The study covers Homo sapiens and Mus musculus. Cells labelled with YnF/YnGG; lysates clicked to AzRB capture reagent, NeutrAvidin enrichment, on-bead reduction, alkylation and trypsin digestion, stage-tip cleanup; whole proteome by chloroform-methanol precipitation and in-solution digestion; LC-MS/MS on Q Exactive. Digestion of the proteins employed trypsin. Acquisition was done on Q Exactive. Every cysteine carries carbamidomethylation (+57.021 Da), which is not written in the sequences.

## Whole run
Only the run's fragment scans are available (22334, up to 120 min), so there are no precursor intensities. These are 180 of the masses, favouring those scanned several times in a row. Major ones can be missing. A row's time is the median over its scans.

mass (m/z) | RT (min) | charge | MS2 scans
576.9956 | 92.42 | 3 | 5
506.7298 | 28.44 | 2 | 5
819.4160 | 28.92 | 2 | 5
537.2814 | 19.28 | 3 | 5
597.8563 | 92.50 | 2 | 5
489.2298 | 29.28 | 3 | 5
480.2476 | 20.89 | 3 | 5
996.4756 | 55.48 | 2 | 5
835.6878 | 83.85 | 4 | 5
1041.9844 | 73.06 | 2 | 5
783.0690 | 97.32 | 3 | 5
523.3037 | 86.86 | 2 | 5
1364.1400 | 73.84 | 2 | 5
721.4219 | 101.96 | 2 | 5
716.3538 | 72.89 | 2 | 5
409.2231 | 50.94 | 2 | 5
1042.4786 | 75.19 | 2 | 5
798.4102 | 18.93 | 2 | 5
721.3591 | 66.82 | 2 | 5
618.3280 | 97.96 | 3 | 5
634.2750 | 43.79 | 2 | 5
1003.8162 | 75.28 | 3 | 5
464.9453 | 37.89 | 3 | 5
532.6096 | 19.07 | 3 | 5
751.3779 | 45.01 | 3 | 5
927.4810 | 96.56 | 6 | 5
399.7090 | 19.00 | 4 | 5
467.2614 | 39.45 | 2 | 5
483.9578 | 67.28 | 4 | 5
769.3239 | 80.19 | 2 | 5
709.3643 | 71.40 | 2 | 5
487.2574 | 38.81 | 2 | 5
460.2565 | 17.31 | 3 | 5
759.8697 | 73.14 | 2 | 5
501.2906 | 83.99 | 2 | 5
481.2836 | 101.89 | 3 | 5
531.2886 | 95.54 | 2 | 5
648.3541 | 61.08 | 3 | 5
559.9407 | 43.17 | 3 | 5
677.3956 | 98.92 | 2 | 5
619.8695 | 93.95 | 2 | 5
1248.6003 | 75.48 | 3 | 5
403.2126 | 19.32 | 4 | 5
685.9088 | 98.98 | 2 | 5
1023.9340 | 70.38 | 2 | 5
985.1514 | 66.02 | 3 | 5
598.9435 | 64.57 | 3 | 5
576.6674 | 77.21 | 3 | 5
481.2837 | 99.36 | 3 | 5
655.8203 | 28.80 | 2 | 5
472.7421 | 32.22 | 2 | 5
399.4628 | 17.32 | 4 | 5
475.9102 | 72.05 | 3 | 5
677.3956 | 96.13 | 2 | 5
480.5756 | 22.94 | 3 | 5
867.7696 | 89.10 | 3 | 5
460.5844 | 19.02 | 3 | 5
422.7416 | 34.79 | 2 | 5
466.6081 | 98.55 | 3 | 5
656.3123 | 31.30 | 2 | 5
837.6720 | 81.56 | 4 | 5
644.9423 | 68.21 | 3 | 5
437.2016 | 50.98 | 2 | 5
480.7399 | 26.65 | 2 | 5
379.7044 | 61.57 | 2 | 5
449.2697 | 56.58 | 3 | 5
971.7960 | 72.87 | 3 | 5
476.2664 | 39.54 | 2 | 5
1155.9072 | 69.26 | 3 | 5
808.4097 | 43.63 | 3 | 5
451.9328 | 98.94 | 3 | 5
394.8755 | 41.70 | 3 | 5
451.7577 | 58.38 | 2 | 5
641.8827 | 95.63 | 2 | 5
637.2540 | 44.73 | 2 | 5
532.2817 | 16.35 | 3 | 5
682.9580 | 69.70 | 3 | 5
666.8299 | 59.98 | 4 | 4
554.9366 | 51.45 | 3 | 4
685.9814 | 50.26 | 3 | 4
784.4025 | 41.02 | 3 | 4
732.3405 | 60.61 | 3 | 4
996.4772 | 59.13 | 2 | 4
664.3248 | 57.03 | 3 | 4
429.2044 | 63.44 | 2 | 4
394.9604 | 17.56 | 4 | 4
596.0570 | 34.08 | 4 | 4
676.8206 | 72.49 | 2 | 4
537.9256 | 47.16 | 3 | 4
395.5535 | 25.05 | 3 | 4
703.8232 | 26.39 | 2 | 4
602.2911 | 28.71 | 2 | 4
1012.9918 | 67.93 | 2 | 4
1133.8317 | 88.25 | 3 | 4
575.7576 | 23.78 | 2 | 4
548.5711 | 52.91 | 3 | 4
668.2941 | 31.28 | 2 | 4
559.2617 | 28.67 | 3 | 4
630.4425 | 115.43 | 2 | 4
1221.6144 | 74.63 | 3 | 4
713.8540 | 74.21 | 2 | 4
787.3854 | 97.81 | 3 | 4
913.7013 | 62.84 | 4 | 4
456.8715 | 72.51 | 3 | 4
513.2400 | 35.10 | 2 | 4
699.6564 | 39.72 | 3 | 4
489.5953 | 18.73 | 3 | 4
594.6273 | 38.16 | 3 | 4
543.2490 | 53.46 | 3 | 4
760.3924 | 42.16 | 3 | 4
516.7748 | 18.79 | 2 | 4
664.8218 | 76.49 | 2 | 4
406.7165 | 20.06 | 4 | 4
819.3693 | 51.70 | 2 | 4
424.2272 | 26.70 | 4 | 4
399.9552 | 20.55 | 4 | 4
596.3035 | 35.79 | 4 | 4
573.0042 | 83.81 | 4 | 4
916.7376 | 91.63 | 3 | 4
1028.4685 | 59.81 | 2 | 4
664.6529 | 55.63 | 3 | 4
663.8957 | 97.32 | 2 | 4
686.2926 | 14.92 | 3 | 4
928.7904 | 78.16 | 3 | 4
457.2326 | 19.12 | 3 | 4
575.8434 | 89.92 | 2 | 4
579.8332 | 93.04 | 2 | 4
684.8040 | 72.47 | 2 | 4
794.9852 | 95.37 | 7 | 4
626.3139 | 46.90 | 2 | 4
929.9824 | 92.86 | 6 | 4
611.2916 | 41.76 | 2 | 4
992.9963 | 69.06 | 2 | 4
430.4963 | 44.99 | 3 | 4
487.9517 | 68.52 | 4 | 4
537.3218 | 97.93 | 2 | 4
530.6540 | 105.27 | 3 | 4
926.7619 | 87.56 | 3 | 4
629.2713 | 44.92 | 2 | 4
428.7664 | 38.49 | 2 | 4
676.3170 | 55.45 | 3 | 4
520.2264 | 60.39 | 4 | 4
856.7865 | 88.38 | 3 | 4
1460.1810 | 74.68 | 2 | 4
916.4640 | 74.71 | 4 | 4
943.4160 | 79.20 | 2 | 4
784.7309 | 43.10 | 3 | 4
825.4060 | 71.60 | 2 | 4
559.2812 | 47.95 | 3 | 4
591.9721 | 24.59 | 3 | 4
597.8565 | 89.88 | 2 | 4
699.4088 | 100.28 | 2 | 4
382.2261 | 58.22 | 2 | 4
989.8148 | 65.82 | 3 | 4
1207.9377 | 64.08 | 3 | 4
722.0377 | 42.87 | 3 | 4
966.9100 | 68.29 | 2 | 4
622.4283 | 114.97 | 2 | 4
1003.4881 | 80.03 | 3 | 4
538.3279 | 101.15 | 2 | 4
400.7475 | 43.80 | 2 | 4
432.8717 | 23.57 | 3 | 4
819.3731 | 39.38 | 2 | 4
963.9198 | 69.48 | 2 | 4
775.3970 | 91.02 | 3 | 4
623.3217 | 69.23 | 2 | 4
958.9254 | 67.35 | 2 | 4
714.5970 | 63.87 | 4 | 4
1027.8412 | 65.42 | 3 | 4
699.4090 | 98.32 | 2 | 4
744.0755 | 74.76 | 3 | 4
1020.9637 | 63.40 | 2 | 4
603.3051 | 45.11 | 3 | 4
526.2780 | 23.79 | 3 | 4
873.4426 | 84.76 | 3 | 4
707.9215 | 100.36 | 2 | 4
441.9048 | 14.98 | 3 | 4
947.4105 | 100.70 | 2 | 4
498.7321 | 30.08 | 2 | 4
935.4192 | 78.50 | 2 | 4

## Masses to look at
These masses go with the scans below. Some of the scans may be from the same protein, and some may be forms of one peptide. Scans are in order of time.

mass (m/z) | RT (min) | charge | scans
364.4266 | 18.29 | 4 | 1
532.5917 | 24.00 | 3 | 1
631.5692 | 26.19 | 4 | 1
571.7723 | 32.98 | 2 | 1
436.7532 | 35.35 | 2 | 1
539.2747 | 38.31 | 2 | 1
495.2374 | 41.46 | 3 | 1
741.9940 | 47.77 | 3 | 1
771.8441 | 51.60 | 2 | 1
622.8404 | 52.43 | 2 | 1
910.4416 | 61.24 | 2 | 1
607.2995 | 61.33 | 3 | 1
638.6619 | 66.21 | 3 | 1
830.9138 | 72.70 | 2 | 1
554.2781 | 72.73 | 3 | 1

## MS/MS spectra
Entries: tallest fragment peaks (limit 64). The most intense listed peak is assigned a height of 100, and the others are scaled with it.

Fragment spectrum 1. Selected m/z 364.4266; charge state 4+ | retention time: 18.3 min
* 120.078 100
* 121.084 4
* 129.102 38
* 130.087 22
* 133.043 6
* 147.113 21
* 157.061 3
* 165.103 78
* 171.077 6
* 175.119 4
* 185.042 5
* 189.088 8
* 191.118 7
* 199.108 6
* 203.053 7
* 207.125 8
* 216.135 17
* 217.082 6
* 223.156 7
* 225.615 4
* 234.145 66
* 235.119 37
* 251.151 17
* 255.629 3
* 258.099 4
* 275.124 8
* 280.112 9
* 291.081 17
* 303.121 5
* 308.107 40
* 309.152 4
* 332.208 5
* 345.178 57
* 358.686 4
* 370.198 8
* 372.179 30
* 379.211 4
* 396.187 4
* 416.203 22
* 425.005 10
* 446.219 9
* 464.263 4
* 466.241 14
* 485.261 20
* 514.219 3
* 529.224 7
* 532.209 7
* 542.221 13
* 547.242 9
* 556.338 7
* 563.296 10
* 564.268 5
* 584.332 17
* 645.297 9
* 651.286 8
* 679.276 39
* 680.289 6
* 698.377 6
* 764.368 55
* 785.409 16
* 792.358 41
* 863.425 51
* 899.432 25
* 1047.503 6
What each peak is: imm. F 120.078; y1-H2O+ 129.102; y1-NH3+ 130.087; imm. C(cam) 133.043; y1+ 147.113; internal-SE-CO 189.088; internal-PH-CO 207.125; y2-H2O+ 216.135; internal-SE 217.082; internal-HL-CO 223.156; y4++ 225.615; y2+ 234.145; internal-PH 235.119; internal-HL 251.151; internal-HH 275.124; a2+ 280.112; b2+ 308.107; y3-H2O+ 345.178; internal-PHH 372.179; b7++ 446.219; internal-HLVN 464.263; internal-PHHL 485.261; internal-CPHH 532.209; b4+ 542.221; y5-NH3+ 547.242; y5+ 564.268; internal-PHHLV 584.332; y11-H2O++ 645.297; a5+ 651.286; b5+ 679.276; internal-PHHLVN 698.377; a6+ 764.368; b6+ 792.358
Candidate: FCPHHLVNSESK
Conf.: 99%
Protein: DDB1- and CUL4-associated factor 8 (DCAF8, Q5TAQ9)

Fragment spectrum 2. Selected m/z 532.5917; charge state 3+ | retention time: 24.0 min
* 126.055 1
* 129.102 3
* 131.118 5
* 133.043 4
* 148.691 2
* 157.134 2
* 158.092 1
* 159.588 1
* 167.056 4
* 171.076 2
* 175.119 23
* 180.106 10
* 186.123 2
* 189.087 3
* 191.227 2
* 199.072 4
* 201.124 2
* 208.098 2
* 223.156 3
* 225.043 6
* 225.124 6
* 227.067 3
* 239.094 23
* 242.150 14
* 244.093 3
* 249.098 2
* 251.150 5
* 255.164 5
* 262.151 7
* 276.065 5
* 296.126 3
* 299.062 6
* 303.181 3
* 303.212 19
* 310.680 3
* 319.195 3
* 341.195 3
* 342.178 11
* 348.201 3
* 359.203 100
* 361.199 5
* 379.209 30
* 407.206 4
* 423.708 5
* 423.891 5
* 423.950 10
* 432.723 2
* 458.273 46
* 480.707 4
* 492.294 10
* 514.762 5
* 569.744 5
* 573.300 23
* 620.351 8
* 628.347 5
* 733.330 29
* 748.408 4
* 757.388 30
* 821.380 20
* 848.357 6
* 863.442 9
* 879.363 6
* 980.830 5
What each peak is: imm. C(cam) 133.043; y1-NH3+ 158.092; y1+ 175.119; y3++ 180.106; internal-HL-CO 223.156; b2-NH3+ 225.124; b2+ 242.150; internal-QD 244.093; internal-HL 251.150; y2+ 262.151; internal-DC 276.065; b5++ 310.680; y3-H2O+ 341.195; y3-NH3+ 342.178; y3+ 359.203; b3-H2O+ 361.199; b3+ 379.209; b7-NH3++ 423.708; y4+ 458.273; b4+ 492.294; y5+ 573.300; b5+ 620.351; y6+ 733.330; b6+ 748.408; y7+ 848.357; b7+ 863.442
Candidate: IQHLQQDCDVPSR
Conf.: 99%
Protein: Centromere-associated protein E (CENPE, Q02224)

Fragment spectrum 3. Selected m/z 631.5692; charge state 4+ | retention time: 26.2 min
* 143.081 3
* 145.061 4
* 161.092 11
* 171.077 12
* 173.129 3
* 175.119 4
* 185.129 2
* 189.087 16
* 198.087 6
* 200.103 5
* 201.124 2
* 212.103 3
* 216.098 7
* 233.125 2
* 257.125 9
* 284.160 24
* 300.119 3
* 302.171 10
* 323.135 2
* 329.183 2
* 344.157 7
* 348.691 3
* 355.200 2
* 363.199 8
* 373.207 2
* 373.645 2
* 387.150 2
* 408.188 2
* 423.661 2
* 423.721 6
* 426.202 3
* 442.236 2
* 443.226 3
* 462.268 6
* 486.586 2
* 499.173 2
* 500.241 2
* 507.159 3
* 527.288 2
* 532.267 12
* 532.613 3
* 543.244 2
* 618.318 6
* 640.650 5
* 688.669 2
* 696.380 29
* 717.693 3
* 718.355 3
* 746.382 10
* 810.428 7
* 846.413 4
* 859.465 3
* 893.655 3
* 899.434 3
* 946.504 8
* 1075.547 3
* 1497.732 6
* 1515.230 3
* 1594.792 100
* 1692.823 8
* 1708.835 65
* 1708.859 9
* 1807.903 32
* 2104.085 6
What each peak is: internal-SG 145.061; a2+ 161.092; b2-H2O+ 171.077; internal-SL-CO 173.129; y1+ 175.119; internal-LA 185.129; b2+ 189.087; internal-ASG-H2O 198.087; internal-AQ 200.103; internal-SL 201.124; internal-NP 212.103; internal-ASG 216.098; internal-GAQ 257.125; b3-H2O+ 284.160; b3+ 302.171; internal-LASG 329.183; internal-SGAQ 344.157; y6++ 348.691; b4-H2O+ 355.200; y3+ 363.199; b4+ 373.207; b5-H2O+ 442.236; y4+ 462.268; y14+++ 532.267; internal-PTTQD 543.244; y19+++ 688.669; y6+ 696.380; y20+++ 717.693; y7+ 810.428; y15-NH3++ 846.413; y13+ 1497.732; y14+ 1594.792; y15+ 1708.835; y16+ 1807.903
Candidate: TSLASGAQVNPTTQDNKNPHVTSR
Conf.: 99%
Protein: Centromere-associated protein E (CENPE, Q02224)

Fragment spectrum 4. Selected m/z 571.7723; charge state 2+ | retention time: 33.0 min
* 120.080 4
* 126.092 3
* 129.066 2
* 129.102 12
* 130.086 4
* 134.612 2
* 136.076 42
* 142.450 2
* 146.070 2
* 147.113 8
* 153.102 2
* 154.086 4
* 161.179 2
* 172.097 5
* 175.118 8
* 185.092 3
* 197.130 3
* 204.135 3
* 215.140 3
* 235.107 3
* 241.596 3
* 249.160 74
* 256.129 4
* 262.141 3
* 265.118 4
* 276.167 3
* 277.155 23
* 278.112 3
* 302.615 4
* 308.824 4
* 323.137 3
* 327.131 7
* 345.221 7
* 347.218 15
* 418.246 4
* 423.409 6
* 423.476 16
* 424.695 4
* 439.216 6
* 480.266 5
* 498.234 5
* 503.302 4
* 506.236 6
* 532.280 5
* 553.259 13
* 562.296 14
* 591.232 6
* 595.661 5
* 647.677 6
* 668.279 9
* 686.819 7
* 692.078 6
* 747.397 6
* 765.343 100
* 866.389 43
What each peak is: y1-H2O+ 129.102; y1-NH3+ 130.086; imm. Y 136.076; y1+ 147.113; a2+ 249.160; internal-YT 265.118; b2+ 277.155; internal-NY 278.112; internal-PDN 327.131; y7-H2O++ 424.695; y3+ 439.216; y4+ 553.259; y5+ 668.279; y6+ 765.343; y7+ 866.389
Candidate: LYTPDNYEK
Conf.: 99%
Protein: Prickle-like protein 1 (PRICKLE1, Q96MT3)

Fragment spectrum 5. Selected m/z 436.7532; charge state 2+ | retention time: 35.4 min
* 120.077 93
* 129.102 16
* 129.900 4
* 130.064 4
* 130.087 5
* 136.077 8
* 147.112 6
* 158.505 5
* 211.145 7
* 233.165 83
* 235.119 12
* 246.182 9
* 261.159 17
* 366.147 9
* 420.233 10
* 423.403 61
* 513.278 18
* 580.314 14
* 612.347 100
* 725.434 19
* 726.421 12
What each peak is: y1-H2O+ 129.102; y1-NH3+ 130.087; y1+ 147.112; a2+ 233.165; y2+ 246.182; b2+ 261.159; b4+ 513.278; y5+ 612.347; y6+ 725.434
Candidate: FLVH(ox)NVK
Conf.: 75%
Protein: Large ribosomal subunit protein eL32 (RPL32, P62910), if the peptide is right

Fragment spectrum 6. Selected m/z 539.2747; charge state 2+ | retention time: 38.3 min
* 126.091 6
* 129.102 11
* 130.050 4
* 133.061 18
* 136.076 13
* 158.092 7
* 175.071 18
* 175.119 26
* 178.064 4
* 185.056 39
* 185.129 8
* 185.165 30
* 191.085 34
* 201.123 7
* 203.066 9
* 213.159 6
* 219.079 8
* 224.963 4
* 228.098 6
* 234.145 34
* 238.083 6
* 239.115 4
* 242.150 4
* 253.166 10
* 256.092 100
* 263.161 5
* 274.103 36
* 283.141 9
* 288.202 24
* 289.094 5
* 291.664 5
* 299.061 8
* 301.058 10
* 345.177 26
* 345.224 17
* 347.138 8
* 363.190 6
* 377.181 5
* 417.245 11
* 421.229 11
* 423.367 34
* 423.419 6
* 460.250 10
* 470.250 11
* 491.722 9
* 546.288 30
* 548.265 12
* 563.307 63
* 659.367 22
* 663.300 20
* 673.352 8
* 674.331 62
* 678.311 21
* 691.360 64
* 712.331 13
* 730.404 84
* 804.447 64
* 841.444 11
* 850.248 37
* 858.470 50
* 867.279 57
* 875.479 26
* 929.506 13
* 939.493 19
What each peak is: y1-H2O+ 129.102; a2+ 175.071; b2-H2O+ 185.056; internal-AL 185.129; internal-SI 201.123; b2+ 203.066; y2+ 234.145; internal-LQ 242.150; b3-H2O+ 256.092; b3+ 274.103; y3-H2O+ 345.177; y3+ 363.190; y5+ 563.307; y6-H2O+ 673.352; y6-NH3+ 674.331; y6+ 691.360; y7+ 804.447; y8-NH3+ 858.470; y8+ 875.479
Candidate: DSALQSIESK
Conf.: 99%
Protein: Centromere-associated protein E (CENPE, Q02224)

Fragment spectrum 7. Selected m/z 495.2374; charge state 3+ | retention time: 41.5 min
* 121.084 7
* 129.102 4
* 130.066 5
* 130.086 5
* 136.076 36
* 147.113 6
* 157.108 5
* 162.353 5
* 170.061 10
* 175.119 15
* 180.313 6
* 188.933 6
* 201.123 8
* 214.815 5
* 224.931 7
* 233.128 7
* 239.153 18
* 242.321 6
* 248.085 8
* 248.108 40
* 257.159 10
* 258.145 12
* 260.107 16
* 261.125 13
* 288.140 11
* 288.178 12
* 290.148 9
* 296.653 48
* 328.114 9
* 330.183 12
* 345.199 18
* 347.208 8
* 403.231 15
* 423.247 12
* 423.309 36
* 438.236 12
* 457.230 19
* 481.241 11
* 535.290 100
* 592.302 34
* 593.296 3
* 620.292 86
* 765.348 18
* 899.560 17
What each peak is: y1-H2O+ 129.102; y1-NH3+ 130.086; imm. Y 136.076; y1+ 147.113; y2-H2O+ 257.159; y2-NH3+ 258.145; internal-DDP 328.114; y3+ 438.236; b3+ 457.230; y4+ 535.290; a4+ 592.302; b4+ 620.292; y6+ 765.348
Candidate: RNWYVDDPYQK
Conf.: 99%
Protein: Large ribosomal subunit protein bL35m (MRPL35, Q9NZE8)

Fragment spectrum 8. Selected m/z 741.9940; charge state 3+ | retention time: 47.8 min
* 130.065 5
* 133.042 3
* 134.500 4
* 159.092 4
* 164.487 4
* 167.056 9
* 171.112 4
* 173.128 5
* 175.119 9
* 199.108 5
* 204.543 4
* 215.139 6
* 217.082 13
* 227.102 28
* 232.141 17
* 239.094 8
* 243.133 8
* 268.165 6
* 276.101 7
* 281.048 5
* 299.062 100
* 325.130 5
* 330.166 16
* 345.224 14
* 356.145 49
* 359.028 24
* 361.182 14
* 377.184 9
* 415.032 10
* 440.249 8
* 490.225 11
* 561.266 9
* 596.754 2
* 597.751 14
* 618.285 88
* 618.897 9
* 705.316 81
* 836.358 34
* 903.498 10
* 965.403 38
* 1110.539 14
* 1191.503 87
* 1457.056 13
What each peak is: y1+ 175.119; internal-PE-CO 199.108; b2+ 217.082; internal-PE 227.102; y2+ 232.141; internal-MSG 276.101; b3+ 330.166; internal-PEE 356.145; y3+ 361.182; y4+ 490.225; y5+ 561.266; y6+ 618.285; y7+ 705.316; y8+ 836.358; y9+ 965.403; y11+ 1191.503
Candidate: TDLANGSLSSSPEEMSGAEEGR
Conf.: 99%
Protein: DDB1- and CUL4-associated factor 8 (DCAF8, Q5TAQ9)

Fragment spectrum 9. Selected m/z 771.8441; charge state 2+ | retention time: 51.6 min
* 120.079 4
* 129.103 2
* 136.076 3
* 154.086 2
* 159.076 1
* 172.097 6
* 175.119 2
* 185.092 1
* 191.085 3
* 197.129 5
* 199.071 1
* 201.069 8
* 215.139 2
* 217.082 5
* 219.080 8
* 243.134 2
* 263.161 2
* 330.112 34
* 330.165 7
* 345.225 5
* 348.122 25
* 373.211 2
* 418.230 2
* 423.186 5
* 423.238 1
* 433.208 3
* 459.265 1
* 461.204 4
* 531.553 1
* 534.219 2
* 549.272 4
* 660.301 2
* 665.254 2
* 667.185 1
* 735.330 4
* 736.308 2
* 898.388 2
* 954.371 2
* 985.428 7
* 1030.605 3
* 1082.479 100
What each peak is: y1-H2O+ 129.103; imm. Y 136.076; internal-PS 185.092; a2+ 191.085; internal-SE-H2O 199.071; b2-H2O+ 201.069; internal-EL-CO 215.139; internal-SE 217.082; b2+ 219.080; internal-EL 243.134; b3-H2O+ 330.112; y3-NH3+ 330.165; b3+ 348.122; y4+ 418.230; a4+ 433.208; b4+ 461.204; internal-PSYGE 534.219; y5+ 549.272; y6-H2O+ 660.301; internal-PSYGEM 665.254; y7+ 735.330; y8+ 898.388; y9+ 985.428; y10+ 1082.479
Candidate: MSELPSYGEMAAEK
Conf.: 99%
Protein: EH domain-binding protein 1 (EHBP1, Q8NDI1)

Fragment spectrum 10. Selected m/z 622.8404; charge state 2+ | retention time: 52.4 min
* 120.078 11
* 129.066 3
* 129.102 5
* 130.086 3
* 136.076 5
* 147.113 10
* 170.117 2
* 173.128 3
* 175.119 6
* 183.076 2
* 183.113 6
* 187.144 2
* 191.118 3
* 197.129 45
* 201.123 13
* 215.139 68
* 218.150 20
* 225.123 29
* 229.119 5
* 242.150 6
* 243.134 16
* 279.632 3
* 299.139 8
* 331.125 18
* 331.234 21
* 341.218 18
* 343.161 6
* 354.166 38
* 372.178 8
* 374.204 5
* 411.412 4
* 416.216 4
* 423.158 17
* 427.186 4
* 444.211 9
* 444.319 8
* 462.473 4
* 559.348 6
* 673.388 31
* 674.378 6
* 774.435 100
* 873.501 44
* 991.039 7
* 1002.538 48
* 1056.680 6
What each peak is: y1-H2O+ 129.102; y1-NH3+ 130.086; y1+ 147.113; y2-NH3+ 201.123; a2+ 215.139; y2+ 218.150; b2-H2O+ 225.123; internal-EV 229.119; b2+ 243.134; internal-TND 331.125; y3+ 331.234; internal-NDI 343.161; b3-H2O+ 354.166; b3+ 372.178; internal-EVTN 444.211; y4+ 444.319; y5+ 559.348; y6+ 673.388; y7+ 774.435; y8+ 873.501; y9+ 1002.538
Candidate: ELEVTNDIIAK
Conf.: 99%
Protein: Centromere-associated protein E (CENPE, Q02224)

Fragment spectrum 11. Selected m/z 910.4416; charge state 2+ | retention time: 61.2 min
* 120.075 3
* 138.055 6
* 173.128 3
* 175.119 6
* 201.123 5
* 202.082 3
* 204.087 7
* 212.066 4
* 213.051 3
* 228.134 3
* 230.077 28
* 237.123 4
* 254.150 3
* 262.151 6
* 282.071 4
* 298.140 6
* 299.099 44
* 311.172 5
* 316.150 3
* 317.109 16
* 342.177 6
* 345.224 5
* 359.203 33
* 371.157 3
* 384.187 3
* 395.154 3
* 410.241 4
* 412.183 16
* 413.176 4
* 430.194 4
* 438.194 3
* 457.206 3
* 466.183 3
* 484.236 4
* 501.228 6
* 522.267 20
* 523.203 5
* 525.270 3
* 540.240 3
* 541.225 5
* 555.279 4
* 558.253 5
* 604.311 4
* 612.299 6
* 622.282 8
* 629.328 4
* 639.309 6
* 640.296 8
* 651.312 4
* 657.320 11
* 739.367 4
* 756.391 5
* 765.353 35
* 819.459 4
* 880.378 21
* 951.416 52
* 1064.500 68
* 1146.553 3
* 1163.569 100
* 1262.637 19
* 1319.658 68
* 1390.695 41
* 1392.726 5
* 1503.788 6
What each peak is: internal-SL-CO 173.128; y1+ 175.119; internal-SL 201.123; a2+ 202.082; b2-H2O+ 212.066; b2-NH3+ 213.051; internal-AGV 228.134; b2+ 230.077; y2+ 262.151; internal-DSL-H2O 298.140; b3-H2O+ 299.099; internal-DSL 316.150; b3+ 317.109; y3-NH3+ 342.177; y3+ 359.203; b4-H2O+ 412.183; b4+ 430.194; b5+ 501.228; y4+ 522.267; b6-H2O+ 540.240; b6-NH3+ 541.225; b6+ 558.253; a7+ 629.328; b7-H2O+ 639.309; b7-NH3+ 640.296; y5+ 651.312; b7+ 657.320; b8-NH3+ 739.367; b8+ 756.391; y6+ 765.353; y7+ 880.378; y8+ 951.416; y9+ 1064.500; y10+ 1163.569; y11+ 1262.637; y12+ 1319.658; y13+ 1390.695; y14+ 1503.788
Candidate: NDSLAGVVIADNEYPSR
Conf.: 99%
Protein: Synaptobrevin homolog YKT6 (YKT6, O15498)

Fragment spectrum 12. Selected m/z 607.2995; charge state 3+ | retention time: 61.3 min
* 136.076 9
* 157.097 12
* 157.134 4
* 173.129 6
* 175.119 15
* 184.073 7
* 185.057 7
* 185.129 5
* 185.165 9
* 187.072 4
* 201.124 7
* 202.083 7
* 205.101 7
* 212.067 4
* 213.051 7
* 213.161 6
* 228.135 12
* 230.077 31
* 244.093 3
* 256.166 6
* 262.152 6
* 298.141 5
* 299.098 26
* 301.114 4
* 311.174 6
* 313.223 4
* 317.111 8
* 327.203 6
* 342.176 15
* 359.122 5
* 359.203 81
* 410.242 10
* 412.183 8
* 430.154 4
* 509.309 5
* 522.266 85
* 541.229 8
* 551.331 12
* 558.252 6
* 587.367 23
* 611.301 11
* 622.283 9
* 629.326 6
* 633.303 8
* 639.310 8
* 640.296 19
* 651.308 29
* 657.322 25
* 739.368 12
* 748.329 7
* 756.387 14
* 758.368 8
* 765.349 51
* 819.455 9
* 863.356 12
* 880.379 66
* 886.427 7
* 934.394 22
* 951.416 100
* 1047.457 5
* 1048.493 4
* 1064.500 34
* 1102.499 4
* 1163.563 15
Same neutral mass as scan 11, in a different charge state and at about the same time. Recurring here: that scan's y3+, y4+, y5+, y6+, y7+, y8+, y9+ and y10+.
What each peak is: imm. Y 136.076; internal-GV 157.097; internal-LA-CO 157.134; internal-SL-CO 173.129; y1+ 175.119; internal-LA 185.129; internal-VI-CO 185.165; internal-AD 187.072; internal-SL 201.124; a2+ 202.083; b2-H2O+ 212.067; b2-NH3+ 213.051; internal-VI 213.161; internal-AGV 228.135; b2+ 230.077; internal-NE 244.093; internal-GVV 256.166; y2+ 262.152; b3-H2O+ 299.098; internal-ADN 301.114; b3+ 317.111; internal-AGVV 327.203; y3-NH3+ 342.176; internal-DNE 359.122; y3+ 359.203; b4-H2O+ 412.183; internal-ADNE 430.154; y4+ 522.266; b6-NH3+ 541.229; b6+ 558.252; a7+ 629.326; y5-H2O+ 633.303; b7-H2O+ 639.310; b7-NH3+ 640.296; y5+ 651.308; b7+ 657.322; b8-NH3+ 739.368; y6-NH3+ 748.329; b8+ 756.387; y6+ 765.349; y7-NH3+ 863.356; y7+ 880.379; y8-NH3+ 934.394; y8+ 951.416; y9+ 1064.500; y10+ 1163.563
Candidate: NDSLAGVVIADNEYPSR
Conf.: 99%
Protein: Synaptobrevin homolog YKT6 (YKT6, O15498)

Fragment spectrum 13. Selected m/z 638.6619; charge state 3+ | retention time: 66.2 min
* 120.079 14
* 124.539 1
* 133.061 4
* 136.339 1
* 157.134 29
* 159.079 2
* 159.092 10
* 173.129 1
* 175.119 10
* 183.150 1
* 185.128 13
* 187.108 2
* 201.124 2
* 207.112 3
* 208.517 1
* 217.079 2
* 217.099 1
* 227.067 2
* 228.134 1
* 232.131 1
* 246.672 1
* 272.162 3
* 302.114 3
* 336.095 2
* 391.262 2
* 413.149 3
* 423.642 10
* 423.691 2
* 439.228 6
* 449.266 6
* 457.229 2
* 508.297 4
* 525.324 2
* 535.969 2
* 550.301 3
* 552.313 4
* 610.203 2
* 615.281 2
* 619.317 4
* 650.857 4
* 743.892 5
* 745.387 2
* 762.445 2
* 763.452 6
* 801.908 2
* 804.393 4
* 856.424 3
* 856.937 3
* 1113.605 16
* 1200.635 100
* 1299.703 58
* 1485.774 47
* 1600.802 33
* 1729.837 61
What each peak is: a2+ 157.134; imm. W 159.092; y1+ 175.119; b2+ 185.128; internal-VS 187.108; internal-SAL 272.162; internal-DW 302.114; y8++ 449.266; y4-NH3+ 508.297; y4+ 525.324; b5+ 615.281; y15-H2O++ 856.424; y10+ 1113.605; y11+ 1200.635; y12+ 1299.703; y13+ 1485.774; y14+ 1600.802; y15+ 1729.837
Candidate: ALEDWVSSETSALPRPR
Conf.: 99%
Protein: DDB1- and CUL4-associated factor 8 (DCAF8, Q5TAQ9)

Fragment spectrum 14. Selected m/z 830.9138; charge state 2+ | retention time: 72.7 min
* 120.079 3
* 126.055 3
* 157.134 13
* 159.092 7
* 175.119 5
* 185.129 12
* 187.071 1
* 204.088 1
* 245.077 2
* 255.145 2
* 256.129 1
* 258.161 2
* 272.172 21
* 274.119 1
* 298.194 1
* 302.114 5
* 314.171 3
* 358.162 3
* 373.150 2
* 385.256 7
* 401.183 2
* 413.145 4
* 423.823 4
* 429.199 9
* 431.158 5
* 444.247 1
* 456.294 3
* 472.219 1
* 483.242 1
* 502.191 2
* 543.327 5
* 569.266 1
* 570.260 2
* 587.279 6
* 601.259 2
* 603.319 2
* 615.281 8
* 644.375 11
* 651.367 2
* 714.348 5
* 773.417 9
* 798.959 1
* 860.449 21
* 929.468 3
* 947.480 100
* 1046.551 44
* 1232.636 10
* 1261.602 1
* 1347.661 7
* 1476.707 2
Compared with scan 13, this peptide measures about 253.15 Da lighter. The peaks in common include scan 13's b2+, b5+ and y1+. Moved by the same mass: that scan's y4+ to 272.172 (y2+ here), y10+ to 860.449 (y8+ here), y11+ to 947.480 (y9+ here), y12+ to 1046.551 (y10+ here), y13+ to 1232.636 (y11+ here).
What each peak is: a2+ 157.134; imm. W 159.092; y1+ 175.119; b2+ 185.129; internal-ED 245.077; y2-NH3+ 255.145; y2+ 272.172; internal-DW-CO 274.119; internal-DW 302.114; b3+ 314.171; internal-LED 358.162; y3+ 385.256; internal-DWV 401.183; internal-EDW-H2O 413.145; b4+ 429.199; internal-EDW 431.158; y4+ 456.294; y5+ 543.327; b5+ 615.281; y6+ 644.375; b6+ 714.348; y7+ 773.417; y8+ 860.449; y9-H2O+ 929.468; y9+ 947.480; y10+ 1046.551; y11+ 1232.636; y12+ 1347.661; y13+ 1476.707
Candidate: ALEDWVSSETSALPR
Conf.: 99%
Protein: DDB1- and CUL4-associated factor 8 (DCAF8, Q5TAQ9)

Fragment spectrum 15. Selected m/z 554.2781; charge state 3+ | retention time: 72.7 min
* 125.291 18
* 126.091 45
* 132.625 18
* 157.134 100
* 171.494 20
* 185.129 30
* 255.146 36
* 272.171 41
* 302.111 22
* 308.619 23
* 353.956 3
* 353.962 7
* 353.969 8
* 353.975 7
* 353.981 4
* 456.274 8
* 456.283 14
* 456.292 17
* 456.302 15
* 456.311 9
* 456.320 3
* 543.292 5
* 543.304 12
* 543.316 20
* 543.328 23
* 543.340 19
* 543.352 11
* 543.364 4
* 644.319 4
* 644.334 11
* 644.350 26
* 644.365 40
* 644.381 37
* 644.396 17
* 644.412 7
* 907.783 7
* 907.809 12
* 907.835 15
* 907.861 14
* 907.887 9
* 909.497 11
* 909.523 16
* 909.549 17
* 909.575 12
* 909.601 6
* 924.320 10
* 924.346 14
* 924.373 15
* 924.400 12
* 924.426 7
Same neutral mass as scan 14, at another charge and at about the same time. The peaks in common include scan 14's b2+, y2+, y4+, y5+ and y6+.
What each peak is: a2+ 157.134; b2+ 185.129; y2-NH3+ 255.146; y2+ 272.171; y4+ 456.292; y5+ 543.328; y6+ 644.365
Candidate: ALEDWVSSETSALPR
Conf.: 75%
Protein: DDB1- and CUL4-associated factor 8 (DCAF8, Q5TAQ9), if the peptide is right

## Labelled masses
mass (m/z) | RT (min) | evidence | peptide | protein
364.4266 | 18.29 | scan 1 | FCPHHLVNSESK | DCAF8
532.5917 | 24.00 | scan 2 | IQHLQQDCDVPSR | CENPE
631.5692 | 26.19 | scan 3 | TSLASGAQVNPTTQDNKNPHVTSR | CENPE
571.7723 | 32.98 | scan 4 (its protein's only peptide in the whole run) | LYTPDNYEK | PRICKLE1 (rests on one peptide)
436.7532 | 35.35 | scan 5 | FLVH(ox)NVK (uncertain) | RPL32, if the peptide is right
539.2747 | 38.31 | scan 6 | DSALQSIESK | CENPE
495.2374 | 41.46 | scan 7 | RNWYVDDPYQK | MRPL35
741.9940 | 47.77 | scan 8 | TDLANGSLSSSPEEMSGAEEGR | DCAF8
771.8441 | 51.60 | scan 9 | MSELPSYGEMAAEK | EHBP1
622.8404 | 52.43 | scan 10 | ELEVTNDIIAK | CENPE
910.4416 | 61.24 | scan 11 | NDSLAGVVIADNEYPSR | YKT6
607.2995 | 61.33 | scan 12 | NDSLAGVVIADNEYPSR | YKT6
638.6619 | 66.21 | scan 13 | ALEDWVSSETSALPRPR | DCAF8
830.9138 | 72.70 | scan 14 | ALEDWVSSETSALPR | DCAF8
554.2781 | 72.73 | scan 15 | ALEDWVSSETSALPR (uncertain) | DCAF8, if the peptide is right

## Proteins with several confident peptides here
- Scans 1, 8, 13 and 14: 4 peptides of DDB1- and CUL4-associated factor 8 (DCAF8, Q5TAQ9). These scans cover residues 12-33, 135-151 and 376-387 of its 597 residues. Scan 15 may belong here too.
- Scans 2, 3, 6 and 10: 4 peptides of Centromere-associated protein E (CENPE, Q02224). These scans cover residues 1561-1570, 2212-2224, 2351-2374 and 2410-2420 of its 2701 residues.